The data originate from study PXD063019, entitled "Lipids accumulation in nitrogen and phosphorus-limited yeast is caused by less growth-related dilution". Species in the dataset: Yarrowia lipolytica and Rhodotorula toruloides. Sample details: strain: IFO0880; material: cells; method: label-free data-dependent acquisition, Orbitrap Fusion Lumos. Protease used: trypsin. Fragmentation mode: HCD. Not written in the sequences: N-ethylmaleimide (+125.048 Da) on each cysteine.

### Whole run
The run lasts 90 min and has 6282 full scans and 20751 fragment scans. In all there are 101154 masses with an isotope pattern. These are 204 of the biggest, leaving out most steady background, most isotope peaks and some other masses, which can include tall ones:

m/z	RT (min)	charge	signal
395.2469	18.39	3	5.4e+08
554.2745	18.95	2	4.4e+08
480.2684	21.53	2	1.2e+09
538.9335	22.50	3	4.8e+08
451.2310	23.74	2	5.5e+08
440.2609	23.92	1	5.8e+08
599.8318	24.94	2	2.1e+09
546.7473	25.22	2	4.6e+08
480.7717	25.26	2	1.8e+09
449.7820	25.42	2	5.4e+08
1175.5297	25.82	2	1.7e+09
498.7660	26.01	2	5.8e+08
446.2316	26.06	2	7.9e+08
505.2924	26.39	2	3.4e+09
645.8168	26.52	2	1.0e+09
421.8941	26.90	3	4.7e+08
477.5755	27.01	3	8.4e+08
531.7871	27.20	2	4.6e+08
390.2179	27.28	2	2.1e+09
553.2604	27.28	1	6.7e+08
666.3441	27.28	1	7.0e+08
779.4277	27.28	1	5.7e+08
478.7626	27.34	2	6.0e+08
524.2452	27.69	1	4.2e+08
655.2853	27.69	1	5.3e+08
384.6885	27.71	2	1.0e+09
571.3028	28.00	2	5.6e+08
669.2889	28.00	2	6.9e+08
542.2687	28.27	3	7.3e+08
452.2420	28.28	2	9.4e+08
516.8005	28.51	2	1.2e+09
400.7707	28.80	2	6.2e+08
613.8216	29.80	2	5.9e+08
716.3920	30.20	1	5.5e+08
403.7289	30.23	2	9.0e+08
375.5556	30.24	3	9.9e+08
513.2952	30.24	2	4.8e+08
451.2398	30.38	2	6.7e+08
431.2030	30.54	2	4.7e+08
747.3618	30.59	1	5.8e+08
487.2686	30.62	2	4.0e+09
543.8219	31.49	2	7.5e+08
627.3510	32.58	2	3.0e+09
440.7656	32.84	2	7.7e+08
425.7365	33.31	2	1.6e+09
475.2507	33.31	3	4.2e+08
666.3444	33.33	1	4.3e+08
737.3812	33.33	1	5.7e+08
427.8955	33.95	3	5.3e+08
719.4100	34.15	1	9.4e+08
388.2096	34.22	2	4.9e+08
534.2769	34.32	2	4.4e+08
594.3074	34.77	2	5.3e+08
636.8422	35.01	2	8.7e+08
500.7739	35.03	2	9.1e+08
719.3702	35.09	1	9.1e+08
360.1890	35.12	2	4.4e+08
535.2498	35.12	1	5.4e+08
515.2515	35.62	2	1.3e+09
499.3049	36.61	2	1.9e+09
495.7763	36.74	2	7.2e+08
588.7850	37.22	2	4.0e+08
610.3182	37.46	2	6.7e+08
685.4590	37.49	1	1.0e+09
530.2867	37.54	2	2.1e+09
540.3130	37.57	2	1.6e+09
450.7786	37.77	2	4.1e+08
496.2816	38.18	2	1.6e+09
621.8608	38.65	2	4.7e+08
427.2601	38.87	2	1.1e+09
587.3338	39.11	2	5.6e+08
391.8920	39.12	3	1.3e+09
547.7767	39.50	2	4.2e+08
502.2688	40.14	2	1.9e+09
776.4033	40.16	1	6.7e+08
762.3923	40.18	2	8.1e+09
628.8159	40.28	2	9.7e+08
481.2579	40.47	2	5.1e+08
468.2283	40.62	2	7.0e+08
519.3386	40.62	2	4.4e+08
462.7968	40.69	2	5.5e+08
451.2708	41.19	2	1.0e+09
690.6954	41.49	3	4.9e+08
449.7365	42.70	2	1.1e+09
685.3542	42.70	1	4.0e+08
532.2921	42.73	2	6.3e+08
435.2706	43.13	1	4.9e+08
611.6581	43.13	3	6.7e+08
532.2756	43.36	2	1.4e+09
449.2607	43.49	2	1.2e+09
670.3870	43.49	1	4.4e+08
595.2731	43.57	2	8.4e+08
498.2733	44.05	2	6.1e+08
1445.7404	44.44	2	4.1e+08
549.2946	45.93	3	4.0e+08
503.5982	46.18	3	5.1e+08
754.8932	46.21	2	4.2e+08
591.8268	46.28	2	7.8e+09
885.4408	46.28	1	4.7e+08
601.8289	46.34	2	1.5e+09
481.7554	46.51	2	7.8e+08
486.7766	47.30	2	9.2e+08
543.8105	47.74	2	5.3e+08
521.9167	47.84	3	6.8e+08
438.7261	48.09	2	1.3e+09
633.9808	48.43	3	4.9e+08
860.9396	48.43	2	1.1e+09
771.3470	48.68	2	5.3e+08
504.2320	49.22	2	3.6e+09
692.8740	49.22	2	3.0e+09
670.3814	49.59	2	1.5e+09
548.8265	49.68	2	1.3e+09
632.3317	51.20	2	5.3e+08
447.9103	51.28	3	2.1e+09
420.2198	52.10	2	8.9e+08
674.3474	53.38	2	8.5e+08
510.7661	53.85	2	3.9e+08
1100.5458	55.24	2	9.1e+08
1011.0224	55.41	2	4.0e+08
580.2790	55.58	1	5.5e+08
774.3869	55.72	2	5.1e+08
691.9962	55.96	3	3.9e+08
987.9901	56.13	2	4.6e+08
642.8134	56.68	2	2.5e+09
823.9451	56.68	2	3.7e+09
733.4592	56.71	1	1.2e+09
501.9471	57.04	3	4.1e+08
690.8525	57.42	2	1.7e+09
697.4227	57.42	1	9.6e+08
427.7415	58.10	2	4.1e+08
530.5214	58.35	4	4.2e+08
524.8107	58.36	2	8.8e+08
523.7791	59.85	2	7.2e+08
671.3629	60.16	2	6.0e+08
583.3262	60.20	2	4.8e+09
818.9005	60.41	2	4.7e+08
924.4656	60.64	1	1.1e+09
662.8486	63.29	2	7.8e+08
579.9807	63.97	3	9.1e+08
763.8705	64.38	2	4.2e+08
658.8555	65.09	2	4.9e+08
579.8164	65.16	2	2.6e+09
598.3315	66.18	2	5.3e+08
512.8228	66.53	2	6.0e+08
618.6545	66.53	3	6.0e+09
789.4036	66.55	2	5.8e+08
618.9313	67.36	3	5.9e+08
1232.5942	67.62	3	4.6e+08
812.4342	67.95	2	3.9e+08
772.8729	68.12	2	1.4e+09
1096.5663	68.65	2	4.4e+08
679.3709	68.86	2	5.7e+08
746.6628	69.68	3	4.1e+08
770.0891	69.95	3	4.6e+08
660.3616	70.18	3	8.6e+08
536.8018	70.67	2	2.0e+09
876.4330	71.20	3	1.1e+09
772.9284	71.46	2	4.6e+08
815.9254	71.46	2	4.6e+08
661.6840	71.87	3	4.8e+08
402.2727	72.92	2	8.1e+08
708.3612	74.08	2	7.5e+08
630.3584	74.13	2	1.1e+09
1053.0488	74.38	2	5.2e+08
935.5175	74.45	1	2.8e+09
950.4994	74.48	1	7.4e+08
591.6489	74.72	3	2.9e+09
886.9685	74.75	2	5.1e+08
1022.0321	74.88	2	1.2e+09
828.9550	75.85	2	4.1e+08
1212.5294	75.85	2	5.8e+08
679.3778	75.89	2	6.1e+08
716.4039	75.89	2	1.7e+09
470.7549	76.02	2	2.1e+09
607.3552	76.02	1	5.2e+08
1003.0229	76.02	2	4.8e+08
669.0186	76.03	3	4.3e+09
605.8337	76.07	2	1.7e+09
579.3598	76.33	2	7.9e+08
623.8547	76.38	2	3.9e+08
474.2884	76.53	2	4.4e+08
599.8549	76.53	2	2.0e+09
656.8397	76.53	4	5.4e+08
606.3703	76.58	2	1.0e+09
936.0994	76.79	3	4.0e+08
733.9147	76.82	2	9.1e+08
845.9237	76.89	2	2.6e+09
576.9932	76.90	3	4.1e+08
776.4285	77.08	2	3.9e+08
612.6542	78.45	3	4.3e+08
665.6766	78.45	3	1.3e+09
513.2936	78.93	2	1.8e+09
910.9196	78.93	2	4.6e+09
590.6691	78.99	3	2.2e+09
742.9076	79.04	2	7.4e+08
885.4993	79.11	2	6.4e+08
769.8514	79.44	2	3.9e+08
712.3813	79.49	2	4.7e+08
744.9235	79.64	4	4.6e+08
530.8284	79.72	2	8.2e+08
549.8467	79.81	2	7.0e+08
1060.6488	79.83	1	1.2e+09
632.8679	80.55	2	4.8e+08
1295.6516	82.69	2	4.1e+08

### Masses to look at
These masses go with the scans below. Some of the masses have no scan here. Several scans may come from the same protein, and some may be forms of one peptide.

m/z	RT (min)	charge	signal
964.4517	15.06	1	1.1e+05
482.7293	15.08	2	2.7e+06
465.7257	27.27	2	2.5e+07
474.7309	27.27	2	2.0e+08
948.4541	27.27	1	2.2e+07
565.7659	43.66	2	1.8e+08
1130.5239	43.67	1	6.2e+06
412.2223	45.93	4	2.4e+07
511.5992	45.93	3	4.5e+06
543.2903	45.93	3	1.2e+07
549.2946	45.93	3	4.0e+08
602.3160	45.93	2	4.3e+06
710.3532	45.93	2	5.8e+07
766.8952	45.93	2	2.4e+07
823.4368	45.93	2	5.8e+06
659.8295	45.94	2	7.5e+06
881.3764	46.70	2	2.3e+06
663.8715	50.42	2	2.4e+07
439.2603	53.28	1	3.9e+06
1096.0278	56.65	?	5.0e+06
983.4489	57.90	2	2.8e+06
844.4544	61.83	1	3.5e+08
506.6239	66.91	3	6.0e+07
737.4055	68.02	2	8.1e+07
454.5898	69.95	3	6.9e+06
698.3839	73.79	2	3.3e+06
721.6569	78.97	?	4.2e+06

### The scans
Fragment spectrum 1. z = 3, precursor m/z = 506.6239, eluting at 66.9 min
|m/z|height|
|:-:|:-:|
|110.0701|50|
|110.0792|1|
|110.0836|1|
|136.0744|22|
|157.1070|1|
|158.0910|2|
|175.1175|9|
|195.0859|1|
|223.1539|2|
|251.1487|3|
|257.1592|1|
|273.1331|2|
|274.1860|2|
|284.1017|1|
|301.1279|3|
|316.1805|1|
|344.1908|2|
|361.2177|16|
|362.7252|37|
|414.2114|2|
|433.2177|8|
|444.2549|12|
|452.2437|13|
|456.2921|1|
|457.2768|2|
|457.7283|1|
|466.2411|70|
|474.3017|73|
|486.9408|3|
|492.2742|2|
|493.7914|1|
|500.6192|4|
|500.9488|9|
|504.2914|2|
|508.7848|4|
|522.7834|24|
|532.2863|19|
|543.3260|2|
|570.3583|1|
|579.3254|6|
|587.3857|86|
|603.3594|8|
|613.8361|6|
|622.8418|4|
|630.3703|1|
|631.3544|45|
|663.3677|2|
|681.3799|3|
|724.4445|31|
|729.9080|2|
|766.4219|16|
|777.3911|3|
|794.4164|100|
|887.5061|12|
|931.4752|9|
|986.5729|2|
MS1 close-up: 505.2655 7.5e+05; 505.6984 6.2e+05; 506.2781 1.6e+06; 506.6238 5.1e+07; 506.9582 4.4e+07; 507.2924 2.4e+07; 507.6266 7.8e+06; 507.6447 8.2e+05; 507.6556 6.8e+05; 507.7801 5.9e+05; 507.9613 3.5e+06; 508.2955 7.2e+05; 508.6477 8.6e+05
Sequence: RFEVVYHLLSVR (confidence 0.99)
Source protein: NADH:ubiquinone oxidoreductase 30kDa subunit domain-containing protein (AAT19DRAFT_11702, A0A2S9ZWC2)
Peak identities:
110.0701	Imm-H
136.0744	Imm-Y
157.1070	y1-18
158.0910	y1-17
175.1175	y1
223.1539	internal HL-28
251.1487	internal HL
257.1592	y2-17
273.1331	internal YH-28
274.1860	y2
301.1279	internal YH
316.1805	b5^2
344.1908	y3-17
361.2177	y3
362.7252	y6^2
414.2114	internal YHL
433.2177	b3
444.2549	y7^2
456.2921	y4-18
457.2768	y4-17
457.7283	b7-17^2
466.2411	b7^2
474.3017	y4
493.7914	y8^2
500.6192	parent-18^3
500.9488	parent-17^3
504.2914	a4
522.7834	b8^2
532.2863	b4
543.3260	y9^2
570.3583	y5-17
579.3254	b9^2
587.3857	y5
603.3594	a5
613.8361	b10-18^2
622.8418	b10^2
631.3544	b5
663.3677	b11-18^2
681.3799	y11^2
724.4445	y6
766.4219	a6
777.3911	b6-17
794.4164	b6
887.5061	y7
931.4752	b7
986.5729	y8

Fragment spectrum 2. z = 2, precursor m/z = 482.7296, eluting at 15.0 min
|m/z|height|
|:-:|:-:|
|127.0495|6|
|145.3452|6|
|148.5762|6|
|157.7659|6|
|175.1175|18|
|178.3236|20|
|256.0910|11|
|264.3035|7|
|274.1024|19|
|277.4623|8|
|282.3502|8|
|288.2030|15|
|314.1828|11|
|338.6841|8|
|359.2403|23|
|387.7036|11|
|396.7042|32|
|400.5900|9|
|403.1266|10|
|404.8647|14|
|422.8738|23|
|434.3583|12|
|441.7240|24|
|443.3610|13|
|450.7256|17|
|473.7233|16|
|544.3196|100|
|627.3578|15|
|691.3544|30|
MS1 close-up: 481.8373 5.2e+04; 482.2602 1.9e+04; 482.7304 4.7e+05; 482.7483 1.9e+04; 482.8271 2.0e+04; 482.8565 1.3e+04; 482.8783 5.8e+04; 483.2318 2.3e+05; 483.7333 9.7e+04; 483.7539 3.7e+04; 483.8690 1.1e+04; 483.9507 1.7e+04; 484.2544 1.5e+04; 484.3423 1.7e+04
Sequence: GDTM[Oxidation]GQALR (confidence 0.99)
Source protein: Mitochondrial carrier protein, tricarboxylate carrier (Rt10032_c01g0519, A0A511K838)
Peak identities:
175.1175	y1
256.0910	b3-18
274.1024	b3
288.2030	y2
359.2403	y3
387.7036	y7-18^2
396.7042	y7^2
403.1266	b4-18
473.7233	parent-18^2
544.3196	y5
627.3578	y6-64
691.3544	y6

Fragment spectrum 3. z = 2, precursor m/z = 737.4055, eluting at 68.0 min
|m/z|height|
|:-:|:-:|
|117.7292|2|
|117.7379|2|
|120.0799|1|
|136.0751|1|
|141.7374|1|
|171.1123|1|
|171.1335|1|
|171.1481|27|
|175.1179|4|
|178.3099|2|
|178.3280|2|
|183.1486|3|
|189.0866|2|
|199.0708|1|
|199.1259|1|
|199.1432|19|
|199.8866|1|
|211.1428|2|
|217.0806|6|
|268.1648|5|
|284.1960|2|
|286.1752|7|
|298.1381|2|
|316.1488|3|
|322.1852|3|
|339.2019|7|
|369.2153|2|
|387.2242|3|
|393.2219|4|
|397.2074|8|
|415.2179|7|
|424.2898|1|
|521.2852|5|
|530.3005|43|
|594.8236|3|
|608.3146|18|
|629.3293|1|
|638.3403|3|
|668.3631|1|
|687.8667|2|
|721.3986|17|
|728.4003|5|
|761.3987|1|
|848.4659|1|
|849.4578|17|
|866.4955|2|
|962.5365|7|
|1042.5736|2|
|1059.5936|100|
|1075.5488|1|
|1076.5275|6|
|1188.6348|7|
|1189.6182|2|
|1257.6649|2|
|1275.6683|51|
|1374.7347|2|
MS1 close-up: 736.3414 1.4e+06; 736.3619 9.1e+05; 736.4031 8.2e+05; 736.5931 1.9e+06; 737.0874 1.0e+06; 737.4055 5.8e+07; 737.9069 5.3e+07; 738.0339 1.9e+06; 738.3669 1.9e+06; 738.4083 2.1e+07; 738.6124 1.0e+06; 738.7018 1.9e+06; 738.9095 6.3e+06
Sequence: VVSEPLQLSQAFR (confidence 0.99)
Source protein: NADH:ubiquinone oxidoreductase 30kDa subunit domain-containing protein (AAT19DRAFT_11702, A0A2S9ZWC2)
Peak identities:
120.0799	Imm-F
171.1481	a2
175.1179	y1
183.1486	internal PL-28
189.0866	internal SE-28
199.0708	internal SE-18
199.1432	b2
211.1428	internal PL
217.0806	internal SE
268.1648	b3-18
286.1752	b3
298.1381	internal VSE-18
316.1488	internal VSE
322.1852	y2
339.2019	internal PLQ
387.2242	a4
393.2219	y3
397.2074	b4-18
415.2179	b4
521.2852	y4
530.3005	y9^2
594.8236	y10^2
608.3146	y5
629.3293	y11-18^2
638.3403	y11^2
687.8667	y12^2
721.3986	y6
728.4003	parent-18^2
849.4578	y7
866.4955	b8
962.5365	y8
1042.5736	y9-17
1059.5936	y9
1188.6348	y10
1257.6649	y11-18
1275.6683	y11
1374.7347	y12

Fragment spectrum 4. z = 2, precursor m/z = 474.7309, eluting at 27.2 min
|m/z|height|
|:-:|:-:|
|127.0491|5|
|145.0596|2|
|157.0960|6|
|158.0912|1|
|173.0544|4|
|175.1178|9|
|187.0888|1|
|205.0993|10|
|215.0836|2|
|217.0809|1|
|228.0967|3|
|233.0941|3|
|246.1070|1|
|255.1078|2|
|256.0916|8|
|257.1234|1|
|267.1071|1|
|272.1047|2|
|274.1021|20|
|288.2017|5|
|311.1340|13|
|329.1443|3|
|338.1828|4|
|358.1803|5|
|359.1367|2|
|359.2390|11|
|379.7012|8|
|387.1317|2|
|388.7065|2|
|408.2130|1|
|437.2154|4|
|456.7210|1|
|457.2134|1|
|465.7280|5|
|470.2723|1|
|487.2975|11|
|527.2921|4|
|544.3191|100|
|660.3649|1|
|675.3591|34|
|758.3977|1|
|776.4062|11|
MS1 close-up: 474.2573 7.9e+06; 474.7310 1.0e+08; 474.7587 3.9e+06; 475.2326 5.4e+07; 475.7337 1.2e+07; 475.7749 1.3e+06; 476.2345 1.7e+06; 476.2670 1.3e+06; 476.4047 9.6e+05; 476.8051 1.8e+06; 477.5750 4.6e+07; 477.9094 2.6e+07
Against scan 2, the neutral mass is about 16.00 Da lighter. The peaks in common include that scan's b3, y1, y2, y3 and y5. Moved by the same mass, divided by the ion's charge: that scan's y6 to 675.3591, y7^2 to 388.7065.
Sequence: GDTMGQALR (confidence 0.99)
Source protein: Mitochondrial carrier protein, tricarboxylate carrier (Rt10032_c01g0519, A0A511K838)
Peak identities:
145.0596	a2
158.0912	y1-17
173.0544	b2
175.1178	y1
205.0993	internal TM-28
215.0836	internal TM-18
217.0809	internal DT
233.0941	internal TM
246.1070	a3
256.0916	b3-18
257.1234	internal GQA
274.1021	b3
288.2017	y2
338.1828	y6^2
359.2390	y3
379.7012	y7-18^2
387.1317	b4-18
388.7065	y7^2
437.2154	y8-18^2
465.7280	parent-18^2
470.2723	y4-17
487.2975	y4
527.2921	y5-17
544.3191	y5
675.3591	y6
758.3977	y7-18
776.4062	y7

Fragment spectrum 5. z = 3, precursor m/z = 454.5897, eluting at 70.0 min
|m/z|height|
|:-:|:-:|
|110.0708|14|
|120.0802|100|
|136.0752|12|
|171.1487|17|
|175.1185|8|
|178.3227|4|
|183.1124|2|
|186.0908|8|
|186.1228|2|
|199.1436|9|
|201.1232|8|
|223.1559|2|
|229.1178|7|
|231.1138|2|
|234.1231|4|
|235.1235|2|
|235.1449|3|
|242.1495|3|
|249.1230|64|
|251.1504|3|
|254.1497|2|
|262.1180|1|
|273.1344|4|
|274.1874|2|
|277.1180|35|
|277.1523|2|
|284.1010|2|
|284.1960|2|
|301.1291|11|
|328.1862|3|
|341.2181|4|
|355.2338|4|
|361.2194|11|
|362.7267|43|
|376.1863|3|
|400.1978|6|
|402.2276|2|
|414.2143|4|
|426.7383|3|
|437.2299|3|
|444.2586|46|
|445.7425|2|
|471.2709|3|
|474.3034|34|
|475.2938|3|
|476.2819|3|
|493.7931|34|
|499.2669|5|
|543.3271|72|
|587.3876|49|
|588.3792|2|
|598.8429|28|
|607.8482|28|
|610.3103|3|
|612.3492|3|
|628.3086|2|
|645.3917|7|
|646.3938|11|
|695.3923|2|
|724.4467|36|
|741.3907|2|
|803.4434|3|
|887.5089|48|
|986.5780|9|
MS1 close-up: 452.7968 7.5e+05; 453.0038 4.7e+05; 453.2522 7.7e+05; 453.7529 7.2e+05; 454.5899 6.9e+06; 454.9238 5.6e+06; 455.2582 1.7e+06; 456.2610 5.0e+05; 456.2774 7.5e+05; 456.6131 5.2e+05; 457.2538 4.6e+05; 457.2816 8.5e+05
Relative to scan 1, this peptide measures about 156.10 Da lighter. The peaks in common include that scan's y5, y6, y6^2, y7, y7^2, y8, y8^2 and y9^2. Shifted by that mass: that scan's b3 to 277.1180 (b2 here), b4 to 376.1863 (b3 here).
Sequence: FEVVYHLLSVR (confidence 0.99)
Source protein: NADH:ubiquinone oxidoreductase 30kDa subunit domain-containing protein (AAT19DRAFT_11702, A0A2S9ZWC2)
Peak identities:
110.0708	Imm-H
120.0802	Imm-F
136.0752	Imm-Y
171.1487	internal VV-28
175.1185	y1
183.1124	internal LS-18
199.1436	internal VV
201.1232	internal LS
223.1559	internal HL-28
229.1178	internal EV
249.1230	a2
251.1504	internal HL
273.1344	internal YH-28
274.1874	y2
277.1180	b2
301.1291	internal YH
328.1862	internal EVV
361.2194	y3
362.7267	y6^2
376.1863	b3
400.1978	internal VYH
414.2143	internal YHL
444.2586	y7^2
474.3034	y4
493.7931	y8^2
499.2669	internal VVYH
543.3271	y9^2
587.3876	y5
598.8429	y10-18^2
607.8482	y10^2
724.4467	y6
887.5089	y7
986.5780	y8

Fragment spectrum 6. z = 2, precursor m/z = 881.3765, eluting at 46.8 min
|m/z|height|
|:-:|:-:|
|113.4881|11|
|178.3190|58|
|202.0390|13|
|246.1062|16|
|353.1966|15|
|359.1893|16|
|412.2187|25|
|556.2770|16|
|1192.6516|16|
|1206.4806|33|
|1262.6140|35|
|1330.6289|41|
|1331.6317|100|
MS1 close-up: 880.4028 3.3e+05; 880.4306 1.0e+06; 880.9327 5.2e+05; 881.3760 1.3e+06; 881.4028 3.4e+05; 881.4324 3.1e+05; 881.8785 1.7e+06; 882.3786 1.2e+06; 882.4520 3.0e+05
Sequence: RDSSWTCSGTPGPGQT (confidence 0.60)
Source protein: NodB homology domain-containing protein (AAT19DRAFT_12753, A0A2T0ACK1), if the peptide is right
Peak identities:
556.2770	y6
1206.4806	b10

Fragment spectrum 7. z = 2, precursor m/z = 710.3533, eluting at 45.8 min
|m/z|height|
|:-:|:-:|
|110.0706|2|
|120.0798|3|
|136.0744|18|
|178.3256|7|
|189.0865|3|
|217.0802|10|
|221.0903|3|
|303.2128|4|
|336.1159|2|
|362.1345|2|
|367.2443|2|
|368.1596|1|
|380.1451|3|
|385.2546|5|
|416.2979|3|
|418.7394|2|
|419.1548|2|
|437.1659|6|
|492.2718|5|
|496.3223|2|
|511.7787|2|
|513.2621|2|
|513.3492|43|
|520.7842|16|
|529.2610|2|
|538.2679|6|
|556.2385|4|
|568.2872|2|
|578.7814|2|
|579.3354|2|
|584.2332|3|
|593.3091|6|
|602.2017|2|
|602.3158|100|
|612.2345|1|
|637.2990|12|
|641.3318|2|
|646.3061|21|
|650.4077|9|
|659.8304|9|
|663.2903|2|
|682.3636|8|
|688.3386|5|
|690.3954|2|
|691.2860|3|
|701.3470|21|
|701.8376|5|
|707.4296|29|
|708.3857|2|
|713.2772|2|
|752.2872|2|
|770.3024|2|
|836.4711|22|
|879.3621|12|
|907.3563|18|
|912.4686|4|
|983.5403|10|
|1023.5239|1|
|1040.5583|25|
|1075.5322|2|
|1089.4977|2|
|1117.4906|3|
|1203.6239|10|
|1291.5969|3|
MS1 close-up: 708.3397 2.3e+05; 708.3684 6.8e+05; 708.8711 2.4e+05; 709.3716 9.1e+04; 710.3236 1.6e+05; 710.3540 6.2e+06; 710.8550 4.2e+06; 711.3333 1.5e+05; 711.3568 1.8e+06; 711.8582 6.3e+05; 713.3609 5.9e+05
Sequence: TDYGFEGHPLRK (confidence 0.99)
Source protein: NADH:ubiquinone oxidoreductase 30kDa subunit domain-containing protein (AAT19DRAFT_11702, A0A2S9ZWC2)
Peak identities:
110.0706	Imm-H
120.0798	Imm-F
136.0744	Imm-Y
189.0865	a2
217.0802	b2
221.0903	internal YG
303.2128	y2
336.1159	internal DYG
362.1345	b3-18
367.2443	internal PLR
368.1596	internal YGF
380.1451	b3
416.2979	y3
418.7394	y7^2
419.1548	b4-18
437.1659	b4
492.2718	y8^2
496.3223	y4-17
511.7787	y9-18^2
513.3492	y4
520.7842	y9^2
556.2385	a5
584.2332	b5
593.3091	y10-18^2
602.3158	y10^2
637.2990	b11^2
650.4077	y5
659.8304	y11^2
701.3470	parent-18^2
701.8376	parent-17^2
707.4296	y6
713.2772	b6
752.2872	b7-18
770.3024	b7
836.4711	y7
879.3621	a8
907.3563	b8
983.5403	y8
1040.5583	y9
1089.4977	a10
1117.4906	b10
1203.6239	y10

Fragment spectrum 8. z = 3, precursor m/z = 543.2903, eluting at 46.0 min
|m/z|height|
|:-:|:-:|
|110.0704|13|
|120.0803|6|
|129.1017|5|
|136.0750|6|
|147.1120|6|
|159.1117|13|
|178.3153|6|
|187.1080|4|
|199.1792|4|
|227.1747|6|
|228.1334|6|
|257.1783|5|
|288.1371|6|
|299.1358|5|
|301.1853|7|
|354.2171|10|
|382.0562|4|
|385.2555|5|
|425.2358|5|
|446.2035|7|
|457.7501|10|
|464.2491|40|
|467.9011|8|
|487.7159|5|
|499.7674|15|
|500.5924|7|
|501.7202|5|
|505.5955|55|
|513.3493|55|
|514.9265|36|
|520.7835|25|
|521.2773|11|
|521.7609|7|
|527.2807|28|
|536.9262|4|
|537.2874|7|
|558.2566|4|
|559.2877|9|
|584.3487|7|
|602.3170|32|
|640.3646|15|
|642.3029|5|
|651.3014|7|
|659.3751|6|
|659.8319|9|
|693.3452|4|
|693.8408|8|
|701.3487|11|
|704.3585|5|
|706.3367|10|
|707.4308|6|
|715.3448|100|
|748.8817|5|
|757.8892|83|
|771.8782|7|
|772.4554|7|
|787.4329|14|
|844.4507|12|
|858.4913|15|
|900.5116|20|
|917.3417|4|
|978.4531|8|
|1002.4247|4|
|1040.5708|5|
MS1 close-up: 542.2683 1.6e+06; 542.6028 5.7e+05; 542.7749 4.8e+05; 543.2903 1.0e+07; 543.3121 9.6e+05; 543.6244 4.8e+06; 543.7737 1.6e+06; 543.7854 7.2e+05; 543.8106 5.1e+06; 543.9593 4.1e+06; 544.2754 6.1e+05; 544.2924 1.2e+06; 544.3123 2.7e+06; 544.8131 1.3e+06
Relative to scan 7, the neutral mass is about 208.16 Da heavier. The two peak together, so the shorter may have broken off the longer in the ion source. The peaks in common include that scan's y4, y6, y9, y9^2, y10^2 and y11^2. Shifted by that mass: scan 7's b2 to 425.2358 (b4 here), b7 to 978.4531 (b9 here).
Sequence: ILT[Dehydrated]DYGFEGHPLRK (confidence 0.80); else ILTD[Dehydrated]YGFEGHPLRK (confidence 0.05)
The site of the modification is ambiguous.
Source protein: NADH:ubiquinone oxidoreductase 30kDa subunit domain-containing protein (AAT19DRAFT_11702, A0A2S9ZWC2)
Peak identities, assuming the first:
110.0704	Imm-H
120.0803	Imm-F
129.1017	y1-18
136.0750	Imm-Y
147.1120	y1
199.1792	a2
227.1747	b2
257.1783	y4^2
354.2171	y6^2
425.2358	b4
467.9011	y12^3
505.5955	y13^3
513.3493	y4
520.7835	y9^2
537.2874	parent-18^3
558.2566	b10^2
602.3170	y10^2
659.8319	y11^2
701.3487	y12^2
707.4308	y6
748.8817	y13-18^2
757.8892	y13^2
978.4531	b9
1040.5708	y9

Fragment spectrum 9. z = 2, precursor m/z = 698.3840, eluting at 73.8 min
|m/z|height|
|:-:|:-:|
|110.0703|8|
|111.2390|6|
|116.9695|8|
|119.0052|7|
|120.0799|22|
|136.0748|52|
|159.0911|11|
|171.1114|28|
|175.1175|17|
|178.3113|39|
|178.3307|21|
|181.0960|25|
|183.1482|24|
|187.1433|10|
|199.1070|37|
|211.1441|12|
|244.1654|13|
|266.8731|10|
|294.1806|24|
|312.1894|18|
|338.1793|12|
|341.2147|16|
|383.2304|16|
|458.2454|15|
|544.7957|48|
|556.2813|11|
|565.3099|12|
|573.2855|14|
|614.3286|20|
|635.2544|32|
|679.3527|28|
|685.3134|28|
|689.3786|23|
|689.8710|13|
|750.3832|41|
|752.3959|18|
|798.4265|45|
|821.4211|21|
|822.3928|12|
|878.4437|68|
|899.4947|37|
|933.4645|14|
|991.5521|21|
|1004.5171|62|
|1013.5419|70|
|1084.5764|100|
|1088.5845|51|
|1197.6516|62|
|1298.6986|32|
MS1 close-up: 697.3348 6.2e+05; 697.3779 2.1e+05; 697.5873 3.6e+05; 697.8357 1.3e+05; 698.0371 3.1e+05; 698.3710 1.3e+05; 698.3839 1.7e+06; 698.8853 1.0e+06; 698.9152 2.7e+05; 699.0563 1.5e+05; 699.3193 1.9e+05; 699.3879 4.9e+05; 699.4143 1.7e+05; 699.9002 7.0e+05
Sequence: PTIANTLAYIYR (confidence 0.99)
Source protein: Mitochondrial carrier protein, tricarboxylate carrier (Rt10032_c01g0519, A0A511K838)
Peak identities:
136.0748	Imm-Y
171.1114	a2
175.1175	y1
181.0960	b2-18
199.1070	b2
294.1806	b3-18
312.1894	b3
338.1793	y2
383.2304	b4
614.3286	y4
689.3786	parent-18^2
689.8710	parent-17^2
899.4947	y7
1013.5419	y8
1084.5764	y9
1197.6516	y10
1298.6986	y11

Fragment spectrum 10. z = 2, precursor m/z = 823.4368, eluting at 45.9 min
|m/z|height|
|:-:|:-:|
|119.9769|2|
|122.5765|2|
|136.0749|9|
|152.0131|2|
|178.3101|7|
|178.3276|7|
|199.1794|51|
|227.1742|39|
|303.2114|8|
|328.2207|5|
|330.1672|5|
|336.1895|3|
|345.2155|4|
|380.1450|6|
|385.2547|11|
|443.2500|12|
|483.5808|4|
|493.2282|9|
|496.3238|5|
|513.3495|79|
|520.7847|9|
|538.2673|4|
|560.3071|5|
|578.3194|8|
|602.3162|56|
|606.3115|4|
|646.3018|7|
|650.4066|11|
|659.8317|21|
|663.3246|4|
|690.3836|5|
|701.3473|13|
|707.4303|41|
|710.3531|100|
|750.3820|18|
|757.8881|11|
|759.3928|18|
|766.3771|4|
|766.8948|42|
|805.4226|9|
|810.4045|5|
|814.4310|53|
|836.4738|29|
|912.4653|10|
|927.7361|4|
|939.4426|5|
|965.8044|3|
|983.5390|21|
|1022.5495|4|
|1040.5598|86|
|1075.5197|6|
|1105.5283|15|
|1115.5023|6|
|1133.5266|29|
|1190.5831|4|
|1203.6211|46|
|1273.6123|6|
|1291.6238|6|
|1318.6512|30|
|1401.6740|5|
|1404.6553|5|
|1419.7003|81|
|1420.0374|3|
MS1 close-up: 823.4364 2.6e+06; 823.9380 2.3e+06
Against scan 7, the neutral mass is about 226.17 Da heavier. The two peak together, so the shorter may have broken off the longer in the ion source. Shared peaks include scan 7's y6, y7, y8, y9, y9^2, y10, y10^2 and y11^2. Moved by the same mass: that scan's b2 to 443.2500 (b4 here), b3 to 606.3115 (b5 here), b5 to 810.4045 (b7 here), b6 to 939.4426 (b8 here), b8 to 1133.5266 (b10 here).
Sequence: ILTDYGFEGHPLRK (confidence 0.99)
Source protein: NADH:ubiquinone oxidoreductase 30kDa subunit domain-containing protein (AAT19DRAFT_11702, A0A2S9ZWC2)
Peak identities:
136.0749	Imm-Y
199.1794	a2
227.1742	b2
303.2114	y2
328.2207	b3
330.1672	internal LTD
380.1450	internal TDY
443.2500	b4
493.2282	internal LTDY
496.3238	y4-17
513.3495	y4
520.7847	y9^2
578.3194	a5
602.3162	y10^2
606.3115	b5
650.4066	y5
659.8317	y11^2
701.3473	y12-18^2
707.4303	y6
710.3531	y12^2
750.3820	b13^2
757.8881	y13-18^2
766.8948	y13^2
810.4045	b7
814.4310	parent-18^2
836.4738	y7
939.4426	b8
983.5390	y8
1022.5495	y9-18
1040.5598	y9
1105.5283	a10
1115.5023	b10-18
1133.5266	b10
1203.6211	y10
1318.6512	y11
1401.6740	y12-18
1419.7003	y12

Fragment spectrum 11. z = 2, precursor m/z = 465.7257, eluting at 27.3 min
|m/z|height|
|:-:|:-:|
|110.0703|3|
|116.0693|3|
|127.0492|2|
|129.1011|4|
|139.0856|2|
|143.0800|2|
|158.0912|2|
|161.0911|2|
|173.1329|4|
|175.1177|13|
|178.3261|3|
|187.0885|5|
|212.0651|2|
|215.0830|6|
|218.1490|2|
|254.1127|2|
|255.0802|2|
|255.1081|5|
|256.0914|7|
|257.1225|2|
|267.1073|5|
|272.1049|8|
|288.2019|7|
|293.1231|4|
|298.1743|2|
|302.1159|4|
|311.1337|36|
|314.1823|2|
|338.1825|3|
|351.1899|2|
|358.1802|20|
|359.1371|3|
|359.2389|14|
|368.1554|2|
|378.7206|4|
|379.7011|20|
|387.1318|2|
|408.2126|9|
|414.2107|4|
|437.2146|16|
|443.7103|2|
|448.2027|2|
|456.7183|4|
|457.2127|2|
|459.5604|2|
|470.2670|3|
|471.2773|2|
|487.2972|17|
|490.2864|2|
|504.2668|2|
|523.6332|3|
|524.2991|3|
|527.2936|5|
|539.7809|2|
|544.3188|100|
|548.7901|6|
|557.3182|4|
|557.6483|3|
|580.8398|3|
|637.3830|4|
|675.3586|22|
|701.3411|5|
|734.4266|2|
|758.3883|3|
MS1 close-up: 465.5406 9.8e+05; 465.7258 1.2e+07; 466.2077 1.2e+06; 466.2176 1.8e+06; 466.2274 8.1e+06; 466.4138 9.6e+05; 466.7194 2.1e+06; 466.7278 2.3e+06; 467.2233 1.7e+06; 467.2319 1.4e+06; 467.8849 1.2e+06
Relative to scan 4, the neutral mass is about 18.01 Da lighter. Shared peaks include scan 4's y1, y2, y3, y4, y5, y6 and y6^2. Moved by the same mass, divided by the ion's charge: scan 4's b3 to 256.0914, y7 to 758.3883, y7^2 to 379.7011.
Sequence: GDT[Dehydrated]MGQALR (confidence 0.80); else GD[Dehydrated]TMGQALR (confidence 0.10)
The site of the modification is ambiguous.
Source protein: Mitochondrial carrier protein, tricarboxylate carrier (Rt10032_c01g0519, A0A511K838)
Peak identities, assuming the first:
158.0912	y1-17
175.1177	y1
187.0885	internal T[Dehydrated]M-28
215.0830	internal T[Dehydrated]M
256.0914	b3
257.1225	internal GQA
272.1049	internal T[Dehydrated]MG
288.2019	y2
338.1825	y6^2
359.1371	a4
359.2389	y3
379.7011	y7^2
387.1318	b4
437.2146	y8^2
456.7183	parent-18^2
457.2127	parent-17^2
470.2670	y4-17
487.2972	y4
527.2936	y5-17
544.3188	y5
675.3586	y6
758.3883	y7

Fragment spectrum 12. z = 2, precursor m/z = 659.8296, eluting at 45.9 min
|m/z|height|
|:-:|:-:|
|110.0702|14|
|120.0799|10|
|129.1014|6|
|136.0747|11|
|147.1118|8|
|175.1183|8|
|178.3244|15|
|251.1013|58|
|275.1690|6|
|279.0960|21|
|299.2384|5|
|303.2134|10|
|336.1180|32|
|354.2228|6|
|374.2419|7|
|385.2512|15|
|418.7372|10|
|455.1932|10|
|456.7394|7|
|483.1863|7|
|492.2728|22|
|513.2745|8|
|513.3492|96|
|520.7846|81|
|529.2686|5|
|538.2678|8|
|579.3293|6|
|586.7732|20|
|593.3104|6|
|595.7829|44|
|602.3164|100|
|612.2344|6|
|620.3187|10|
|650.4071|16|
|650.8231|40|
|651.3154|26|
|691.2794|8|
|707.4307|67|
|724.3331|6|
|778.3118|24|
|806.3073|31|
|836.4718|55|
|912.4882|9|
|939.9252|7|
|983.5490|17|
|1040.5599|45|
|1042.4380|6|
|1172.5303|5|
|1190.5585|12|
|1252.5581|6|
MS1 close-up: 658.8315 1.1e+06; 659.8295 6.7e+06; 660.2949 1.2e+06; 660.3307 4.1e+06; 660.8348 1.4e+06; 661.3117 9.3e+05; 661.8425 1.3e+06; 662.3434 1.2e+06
Compared with scan 7, the neutral mass is about 101.05 Da lighter. The two peak together, so the shorter may have broken off the longer in the ion source. The peaks in common include that scan's y6, y7, y7^2, y8, y8^2, y9, y9^2 and y10^2. Shifted by that mass: scan 7's b3 to 279.0960 (b2 here), b4 to 336.1180 (b3 here), b5 to 483.1863 (b4 here), b6 to 612.2344 (b5 here), b8 to 806.3073 (b7 here).
Sequence: DYGFEGHPLRK (confidence 0.99)
Source protein: NADH:ubiquinone oxidoreductase 30kDa subunit domain-containing protein (AAT19DRAFT_11702, A0A2S9ZWC2)
Peak identities:
110.0702	Imm-H
120.0799	Imm-F
129.1014	y1-18
136.0747	Imm-Y
147.1118	y1
251.1013	a2
279.0960	b2
303.2134	y2
336.1180	b3
354.2228	y6^2
418.7372	y7^2
455.1932	a4
483.1863	b4
492.2728	y8^2
513.3492	y4
520.7846	y9^2
586.7732	b10^2
593.3104	y10-18^2
602.3164	y10^2
612.2344	b5
650.4071	y5
650.8231	parent-18^2
651.3154	parent-17^2
707.4307	y6
778.3118	a7
806.3073	b7
836.4718	y7
983.5490	y8
1040.5599	y9

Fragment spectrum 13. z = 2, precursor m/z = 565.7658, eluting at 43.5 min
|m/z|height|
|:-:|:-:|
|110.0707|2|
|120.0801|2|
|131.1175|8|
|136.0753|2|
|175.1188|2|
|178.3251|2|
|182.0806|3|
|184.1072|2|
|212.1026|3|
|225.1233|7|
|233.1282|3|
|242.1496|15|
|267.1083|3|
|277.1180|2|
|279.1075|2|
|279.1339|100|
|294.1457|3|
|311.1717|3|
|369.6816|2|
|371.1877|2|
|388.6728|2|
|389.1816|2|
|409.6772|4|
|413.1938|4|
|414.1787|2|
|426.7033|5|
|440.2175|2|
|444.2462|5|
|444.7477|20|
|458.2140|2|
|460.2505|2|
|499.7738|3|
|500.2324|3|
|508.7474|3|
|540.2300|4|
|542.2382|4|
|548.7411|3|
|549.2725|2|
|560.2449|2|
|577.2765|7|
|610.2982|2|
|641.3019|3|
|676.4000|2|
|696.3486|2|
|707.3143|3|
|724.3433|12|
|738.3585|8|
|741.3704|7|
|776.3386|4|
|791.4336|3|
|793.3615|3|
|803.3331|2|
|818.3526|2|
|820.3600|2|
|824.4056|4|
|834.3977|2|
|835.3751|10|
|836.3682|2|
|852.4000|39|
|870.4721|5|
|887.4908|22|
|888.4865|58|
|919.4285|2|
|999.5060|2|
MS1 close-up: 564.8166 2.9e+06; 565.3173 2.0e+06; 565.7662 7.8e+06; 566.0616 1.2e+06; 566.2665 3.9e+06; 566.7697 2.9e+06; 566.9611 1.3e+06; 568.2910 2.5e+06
Sequence: NPVEHFQPY (confidence 0.99)
Source protein: NADH:ubiquinone oxidoreductase 30kDa subunit domain-containing protein (AAT19DRAFT_11702, A0A2S9ZWC2)
Peak identities:
110.0707	Imm-H
120.0801	Imm-F
136.0753	Imm-Y
182.0806	y1
184.1072	a2
212.1026	b2
267.1083	internal EH
279.1339	y2
294.1457	b3-17
311.1717	b3
389.1816	y3-18
413.1938	internal HFQ
414.1787	internal EHF
426.7033	b7^2
440.2175	b4
500.2324	y8-17^2
508.7474	y8^2
542.2382	internal EHFQ
560.2449	b5-17
577.2765	b5
610.2982	internal PVEHF
696.3486	a6
707.3143	b6-17
724.3433	b6
738.3585	internal PVEHFQ
803.3331	y6-17
820.3600	y6
824.4056	a7
834.3977	b7-18
835.3751	b7-17
852.4000	b7
919.4285	y7

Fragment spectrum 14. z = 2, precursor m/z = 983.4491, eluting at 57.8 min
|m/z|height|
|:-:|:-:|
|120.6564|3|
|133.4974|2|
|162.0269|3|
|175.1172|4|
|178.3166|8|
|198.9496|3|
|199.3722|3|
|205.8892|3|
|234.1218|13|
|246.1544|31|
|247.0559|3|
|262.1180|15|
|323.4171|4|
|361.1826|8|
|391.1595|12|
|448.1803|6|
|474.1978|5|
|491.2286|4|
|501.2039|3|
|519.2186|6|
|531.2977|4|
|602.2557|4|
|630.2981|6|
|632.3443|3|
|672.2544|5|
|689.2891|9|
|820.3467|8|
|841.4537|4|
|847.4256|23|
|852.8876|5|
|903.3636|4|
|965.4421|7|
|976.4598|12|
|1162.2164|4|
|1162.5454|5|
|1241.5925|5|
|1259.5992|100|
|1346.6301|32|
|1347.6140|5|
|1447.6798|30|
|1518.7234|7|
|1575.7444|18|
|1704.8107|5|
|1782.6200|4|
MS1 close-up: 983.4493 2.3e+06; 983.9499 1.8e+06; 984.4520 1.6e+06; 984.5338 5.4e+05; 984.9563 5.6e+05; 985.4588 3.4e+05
Sequence: NFEGATSPWEGTGTGIDAR (confidence 0.99)
Source protein: NADH:ubiquinone oxidoreductase 30kDa subunit domain-containing protein (AAT19DRAFT_11702, A0A2S9ZWC2)
Peak identities:
175.1172	y1
234.1218	a2
246.1544	y2
262.1180	b2
361.1826	y3
391.1595	b3
448.1803	b4
474.1978	internal WEGT
501.2039	b5-18
519.2186	b5
531.2977	y5
602.2557	b6-18
630.2981	y12^2
632.3443	y6
689.2891	b7-18
847.4256	y9
852.8876	y17^2
976.4598	y10
1162.5454	y11
1241.5925	y12-18
1259.5992	y12
1346.6301	y13
1447.6798	y14
1518.7234	y15
1575.7444	y16
1704.8107	y17

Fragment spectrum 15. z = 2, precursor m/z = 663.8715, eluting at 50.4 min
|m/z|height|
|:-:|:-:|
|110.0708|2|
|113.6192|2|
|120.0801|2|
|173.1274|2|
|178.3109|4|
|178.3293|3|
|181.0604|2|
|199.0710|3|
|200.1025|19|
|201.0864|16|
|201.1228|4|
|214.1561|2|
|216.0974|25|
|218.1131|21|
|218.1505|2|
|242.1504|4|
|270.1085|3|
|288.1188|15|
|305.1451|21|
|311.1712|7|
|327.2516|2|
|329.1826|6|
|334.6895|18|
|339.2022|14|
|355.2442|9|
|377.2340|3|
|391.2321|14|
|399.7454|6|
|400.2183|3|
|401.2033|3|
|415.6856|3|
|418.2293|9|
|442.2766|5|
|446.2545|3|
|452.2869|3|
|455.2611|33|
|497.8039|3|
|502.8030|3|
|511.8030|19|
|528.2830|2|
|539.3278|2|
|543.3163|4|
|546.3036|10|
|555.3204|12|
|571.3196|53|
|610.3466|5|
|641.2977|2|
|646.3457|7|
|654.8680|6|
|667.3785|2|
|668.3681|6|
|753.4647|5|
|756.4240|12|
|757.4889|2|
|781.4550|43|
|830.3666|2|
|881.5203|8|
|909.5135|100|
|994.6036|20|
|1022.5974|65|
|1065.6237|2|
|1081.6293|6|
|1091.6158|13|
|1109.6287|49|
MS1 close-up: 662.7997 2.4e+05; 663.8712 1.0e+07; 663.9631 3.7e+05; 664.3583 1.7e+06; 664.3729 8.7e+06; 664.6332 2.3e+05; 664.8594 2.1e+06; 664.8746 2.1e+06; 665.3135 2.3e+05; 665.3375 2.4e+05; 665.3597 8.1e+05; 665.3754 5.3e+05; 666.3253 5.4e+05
Sequence: RVVSEPLQLSQA (confidence 0.99)
Source protein: NADH:ubiquinone oxidoreductase 30kDa subunit domain-containing protein (AAT19DRAFT_11702, A0A2S9ZWC2)
Peak identities:
173.1274	internal LS-28
200.1025	y2-18
201.0864	y2-17
201.1228	internal LS
214.1561	internal LQ-28
216.0974	internal SQ
218.1131	y2
242.1504	internal LQ
288.1188	y3-17
305.1451	y3
311.1712	internal QLS-18
327.2516	a3
329.1826	internal QLS
334.6895	b6^2
339.2022	internal PLQ
355.2442	b3
391.2321	b7^2
400.2183	y4-18
401.2033	y4-17
418.2293	y4
442.2766	b4
446.2545	b8-18^2
452.2869	internal PLQL
455.2611	b8^2
511.8030	b9^2
555.3204	b10^2
571.3196	b5
610.3466	b11-18^2
654.8680	parent-18^2
667.3785	internal PLQLSQ
668.3681	b6
753.4647	a7
756.4240	y7
781.4550	b7
881.5203	a8
909.5135	b8
994.6036	a9
1022.5974	b9
1081.6293	a10
1091.6158	b10-18
1109.6287	b10

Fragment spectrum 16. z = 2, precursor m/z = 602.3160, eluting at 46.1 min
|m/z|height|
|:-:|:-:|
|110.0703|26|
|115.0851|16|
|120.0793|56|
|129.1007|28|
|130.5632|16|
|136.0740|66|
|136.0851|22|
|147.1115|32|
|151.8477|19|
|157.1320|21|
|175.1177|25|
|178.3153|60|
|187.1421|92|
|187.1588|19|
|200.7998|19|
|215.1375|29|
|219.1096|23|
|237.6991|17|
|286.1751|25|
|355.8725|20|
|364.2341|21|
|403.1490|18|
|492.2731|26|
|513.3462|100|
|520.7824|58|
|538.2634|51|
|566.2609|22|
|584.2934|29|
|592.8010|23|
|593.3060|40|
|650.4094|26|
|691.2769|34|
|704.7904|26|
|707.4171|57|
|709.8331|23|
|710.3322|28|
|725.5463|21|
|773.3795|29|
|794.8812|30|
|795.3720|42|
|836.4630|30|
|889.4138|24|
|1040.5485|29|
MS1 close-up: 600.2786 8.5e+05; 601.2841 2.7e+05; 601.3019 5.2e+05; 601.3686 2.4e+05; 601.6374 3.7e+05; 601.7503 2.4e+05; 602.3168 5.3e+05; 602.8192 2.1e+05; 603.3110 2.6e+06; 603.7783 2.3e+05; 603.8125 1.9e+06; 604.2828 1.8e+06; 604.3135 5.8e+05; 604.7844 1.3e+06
Compared with scan 12, the neutral mass is about 115.03 Da lighter. The two peak together, so the shorter may have broken off the longer in the ion source. Recurring here: scan 12's y1, y4, y5, y6, y7, y8^2, y9 and y9^2. Moved by the same mass: that scan's b7 to 691.2769 (b6 here).
Sequence: YGFEGHPLRK (confidence 0.99)
Source protein: NADH:ubiquinone oxidoreductase 30kDa subunit domain-containing protein (AAT19DRAFT_11702, A0A2S9ZWC2)
Peak identities:
110.0703	Imm-H
120.0793	Imm-F
129.1007	y1-18
136.0740	Imm-Y
147.1115	y1
492.2731	y8^2
513.3462	y4
520.7824	y9^2
593.3060	parent-18^2
650.4094	y5
691.2769	b6
707.4171	y6
836.4630	y7
1040.5485	y9

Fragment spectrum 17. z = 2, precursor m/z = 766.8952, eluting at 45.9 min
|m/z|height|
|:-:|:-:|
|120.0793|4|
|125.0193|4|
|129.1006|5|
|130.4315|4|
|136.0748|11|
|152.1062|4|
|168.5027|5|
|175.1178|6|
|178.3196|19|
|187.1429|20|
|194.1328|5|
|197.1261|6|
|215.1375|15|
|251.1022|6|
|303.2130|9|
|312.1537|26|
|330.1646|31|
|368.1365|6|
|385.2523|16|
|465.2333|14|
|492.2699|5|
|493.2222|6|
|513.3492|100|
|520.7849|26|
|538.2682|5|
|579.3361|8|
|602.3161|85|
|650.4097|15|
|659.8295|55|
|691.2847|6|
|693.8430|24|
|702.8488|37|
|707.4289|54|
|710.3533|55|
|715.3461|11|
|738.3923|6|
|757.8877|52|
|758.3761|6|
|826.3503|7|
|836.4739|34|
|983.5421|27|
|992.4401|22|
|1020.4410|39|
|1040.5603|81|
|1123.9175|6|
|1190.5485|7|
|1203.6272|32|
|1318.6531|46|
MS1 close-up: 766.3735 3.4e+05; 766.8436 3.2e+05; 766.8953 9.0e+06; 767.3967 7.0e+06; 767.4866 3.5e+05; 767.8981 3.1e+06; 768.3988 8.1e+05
Compared with scan 10, this peptide measures about 113.08 Da lighter. The two peak together, so the shorter may have broken off the longer in the ion source. The peaks in common include scan 10's y8, y9, y9^2, y10, y10^2, y11, y11^2 and y12^2. Shifted by that mass, divided by the ion's charge: scan 10's b3 to 215.1375 (b2 here), b4 to 330.1646 (b3 here), b10 to 1020.4410 (b9 here), b13^2 to 693.8430 (b12^2 here).
Sequence: LTDYGFEGHPLRK (confidence 0.99)
Source protein: NADH:ubiquinone oxidoreductase 30kDa subunit domain-containing protein (AAT19DRAFT_11702, A0A2S9ZWC2)
Peak identities:
120.0793	Imm-F
129.1006	y1-18
136.0748	Imm-Y
187.1429	a2
197.1261	b2-18
215.1375	b2
303.2130	y2
312.1537	b3-18
330.1646	b3
492.2699	y8^2
513.3492	y4
520.7849	y9^2
602.3161	y10^2
650.4097	y5
659.8295	y11^2
693.8430	b12^2
707.4289	y6
710.3533	y12^2
757.8877	parent-18^2
758.3761	parent-17^2
836.4739	y7
983.5421	y8
992.4401	a9
1020.4410	b9
1040.5603	y9
1203.6272	y10
1318.6531	y11

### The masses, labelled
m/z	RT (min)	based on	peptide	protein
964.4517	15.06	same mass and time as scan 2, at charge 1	GDTM[Oxidation]GQALR	Mitochondrial carrier protein, tricarboxylate carrier (A0A511K838)
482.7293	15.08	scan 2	GDTM[Oxidation]GQALR	Mitochondrial carrier protein, tricarboxylate carrier (A0A511K838)
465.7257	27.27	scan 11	GDT[Dehydrated]MGQALR (site uncertain)	Mitochondrial carrier protein, tricarboxylate carrier (A0A511K838)
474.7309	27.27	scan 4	GDTMGQALR	Mitochondrial carrier protein, tricarboxylate carrier (A0A511K838)
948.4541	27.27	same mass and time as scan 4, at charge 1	GDTMGQALR	Mitochondrial carrier protein, tricarboxylate carrier (A0A511K838)
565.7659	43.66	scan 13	NPVEHFQPY	NADH:ubiquinone oxidoreductase 30kDa subunit domain-containing protein (A0A2S9ZWC2)
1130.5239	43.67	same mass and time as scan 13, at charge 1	NPVEHFQPY	NADH:ubiquinone oxidoreductase 30kDa subunit domain-containing protein (A0A2S9ZWC2)
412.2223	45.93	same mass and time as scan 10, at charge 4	ILTDYGFEGHPLRK	NADH:ubiquinone oxidoreductase 30kDa subunit domain-containing protein (A0A2S9ZWC2)
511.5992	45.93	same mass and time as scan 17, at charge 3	LTDYGFEGHPLRK	NADH:ubiquinone oxidoreductase 30kDa subunit domain-containing protein (A0A2S9ZWC2)
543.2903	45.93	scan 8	ILT[Dehydrated]DYGFEGHPLRK (site uncertain)	NADH:ubiquinone oxidoreductase 30kDa subunit domain-containing protein (A0A2S9ZWC2)
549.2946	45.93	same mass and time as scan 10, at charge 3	ILTDYGFEGHPLRK	NADH:ubiquinone oxidoreductase 30kDa subunit domain-containing protein (A0A2S9ZWC2)
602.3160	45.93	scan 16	YGFEGHPLRK	NADH:ubiquinone oxidoreductase 30kDa subunit domain-containing protein (A0A2S9ZWC2)
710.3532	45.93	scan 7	TDYGFEGHPLRK	NADH:ubiquinone oxidoreductase 30kDa subunit domain-containing protein (A0A2S9ZWC2)
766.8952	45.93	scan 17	LTDYGFEGHPLRK	NADH:ubiquinone oxidoreductase 30kDa subunit domain-containing protein (A0A2S9ZWC2)
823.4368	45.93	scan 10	ILTDYGFEGHPLRK	NADH:ubiquinone oxidoreductase 30kDa subunit domain-containing protein (A0A2S9ZWC2)
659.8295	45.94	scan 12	DYGFEGHPLRK	NADH:ubiquinone oxidoreductase 30kDa subunit domain-containing protein (A0A2S9ZWC2)
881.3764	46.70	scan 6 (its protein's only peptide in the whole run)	RDSSWTCSGTPGPGQT (uncertain)	NodB homology domain-containing protein (A0A2T0ACK1), if the peptide is right (rests on one peptide)
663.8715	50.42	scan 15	RVVSEPLQLSQA	NADH:ubiquinone oxidoreductase 30kDa subunit domain-containing protein (A0A2S9ZWC2)
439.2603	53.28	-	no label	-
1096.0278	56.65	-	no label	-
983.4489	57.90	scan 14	NFEGATSPWEGTGTGIDAR	NADH:ubiquinone oxidoreductase 30kDa subunit domain-containing protein (A0A2S9ZWC2)
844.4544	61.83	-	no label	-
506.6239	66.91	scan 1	RFEVVYHLLSVR	NADH:ubiquinone oxidoreductase 30kDa subunit domain-containing protein (A0A2S9ZWC2)
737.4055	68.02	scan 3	VVSEPLQLSQAFR	NADH:ubiquinone oxidoreductase 30kDa subunit domain-containing protein (A0A2S9ZWC2)
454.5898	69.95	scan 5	FEVVYHLLSVR	NADH:ubiquinone oxidoreductase 30kDa subunit domain-containing protein (A0A2S9ZWC2)
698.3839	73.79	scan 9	PTIANTLAYIYR	Mitochondrial carrier protein, tricarboxylate carrier (A0A511K838)
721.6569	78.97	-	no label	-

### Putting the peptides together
- Scans 1, 3, 5, 7, 8, 10, 12, 13, 14, 15, 16 and 17: 11 peptides of NADH:ubiquinone oxidoreductase 30kDa subunit domain-containing protein (AAT19DRAFT_11702, A0A2S9ZWC2). These scans cover residues 60-68, 138-149, 200-213 and 231-263 of its 289 residues.
- Scans 2, 4, 9 and 11: 2 peptides of Mitochondrial carrier protein, tricarboxylate carrier (Rt10032_c01g0519, A0A511K838). These scans cover residues 51-59 and 259-270 of its 311 residues.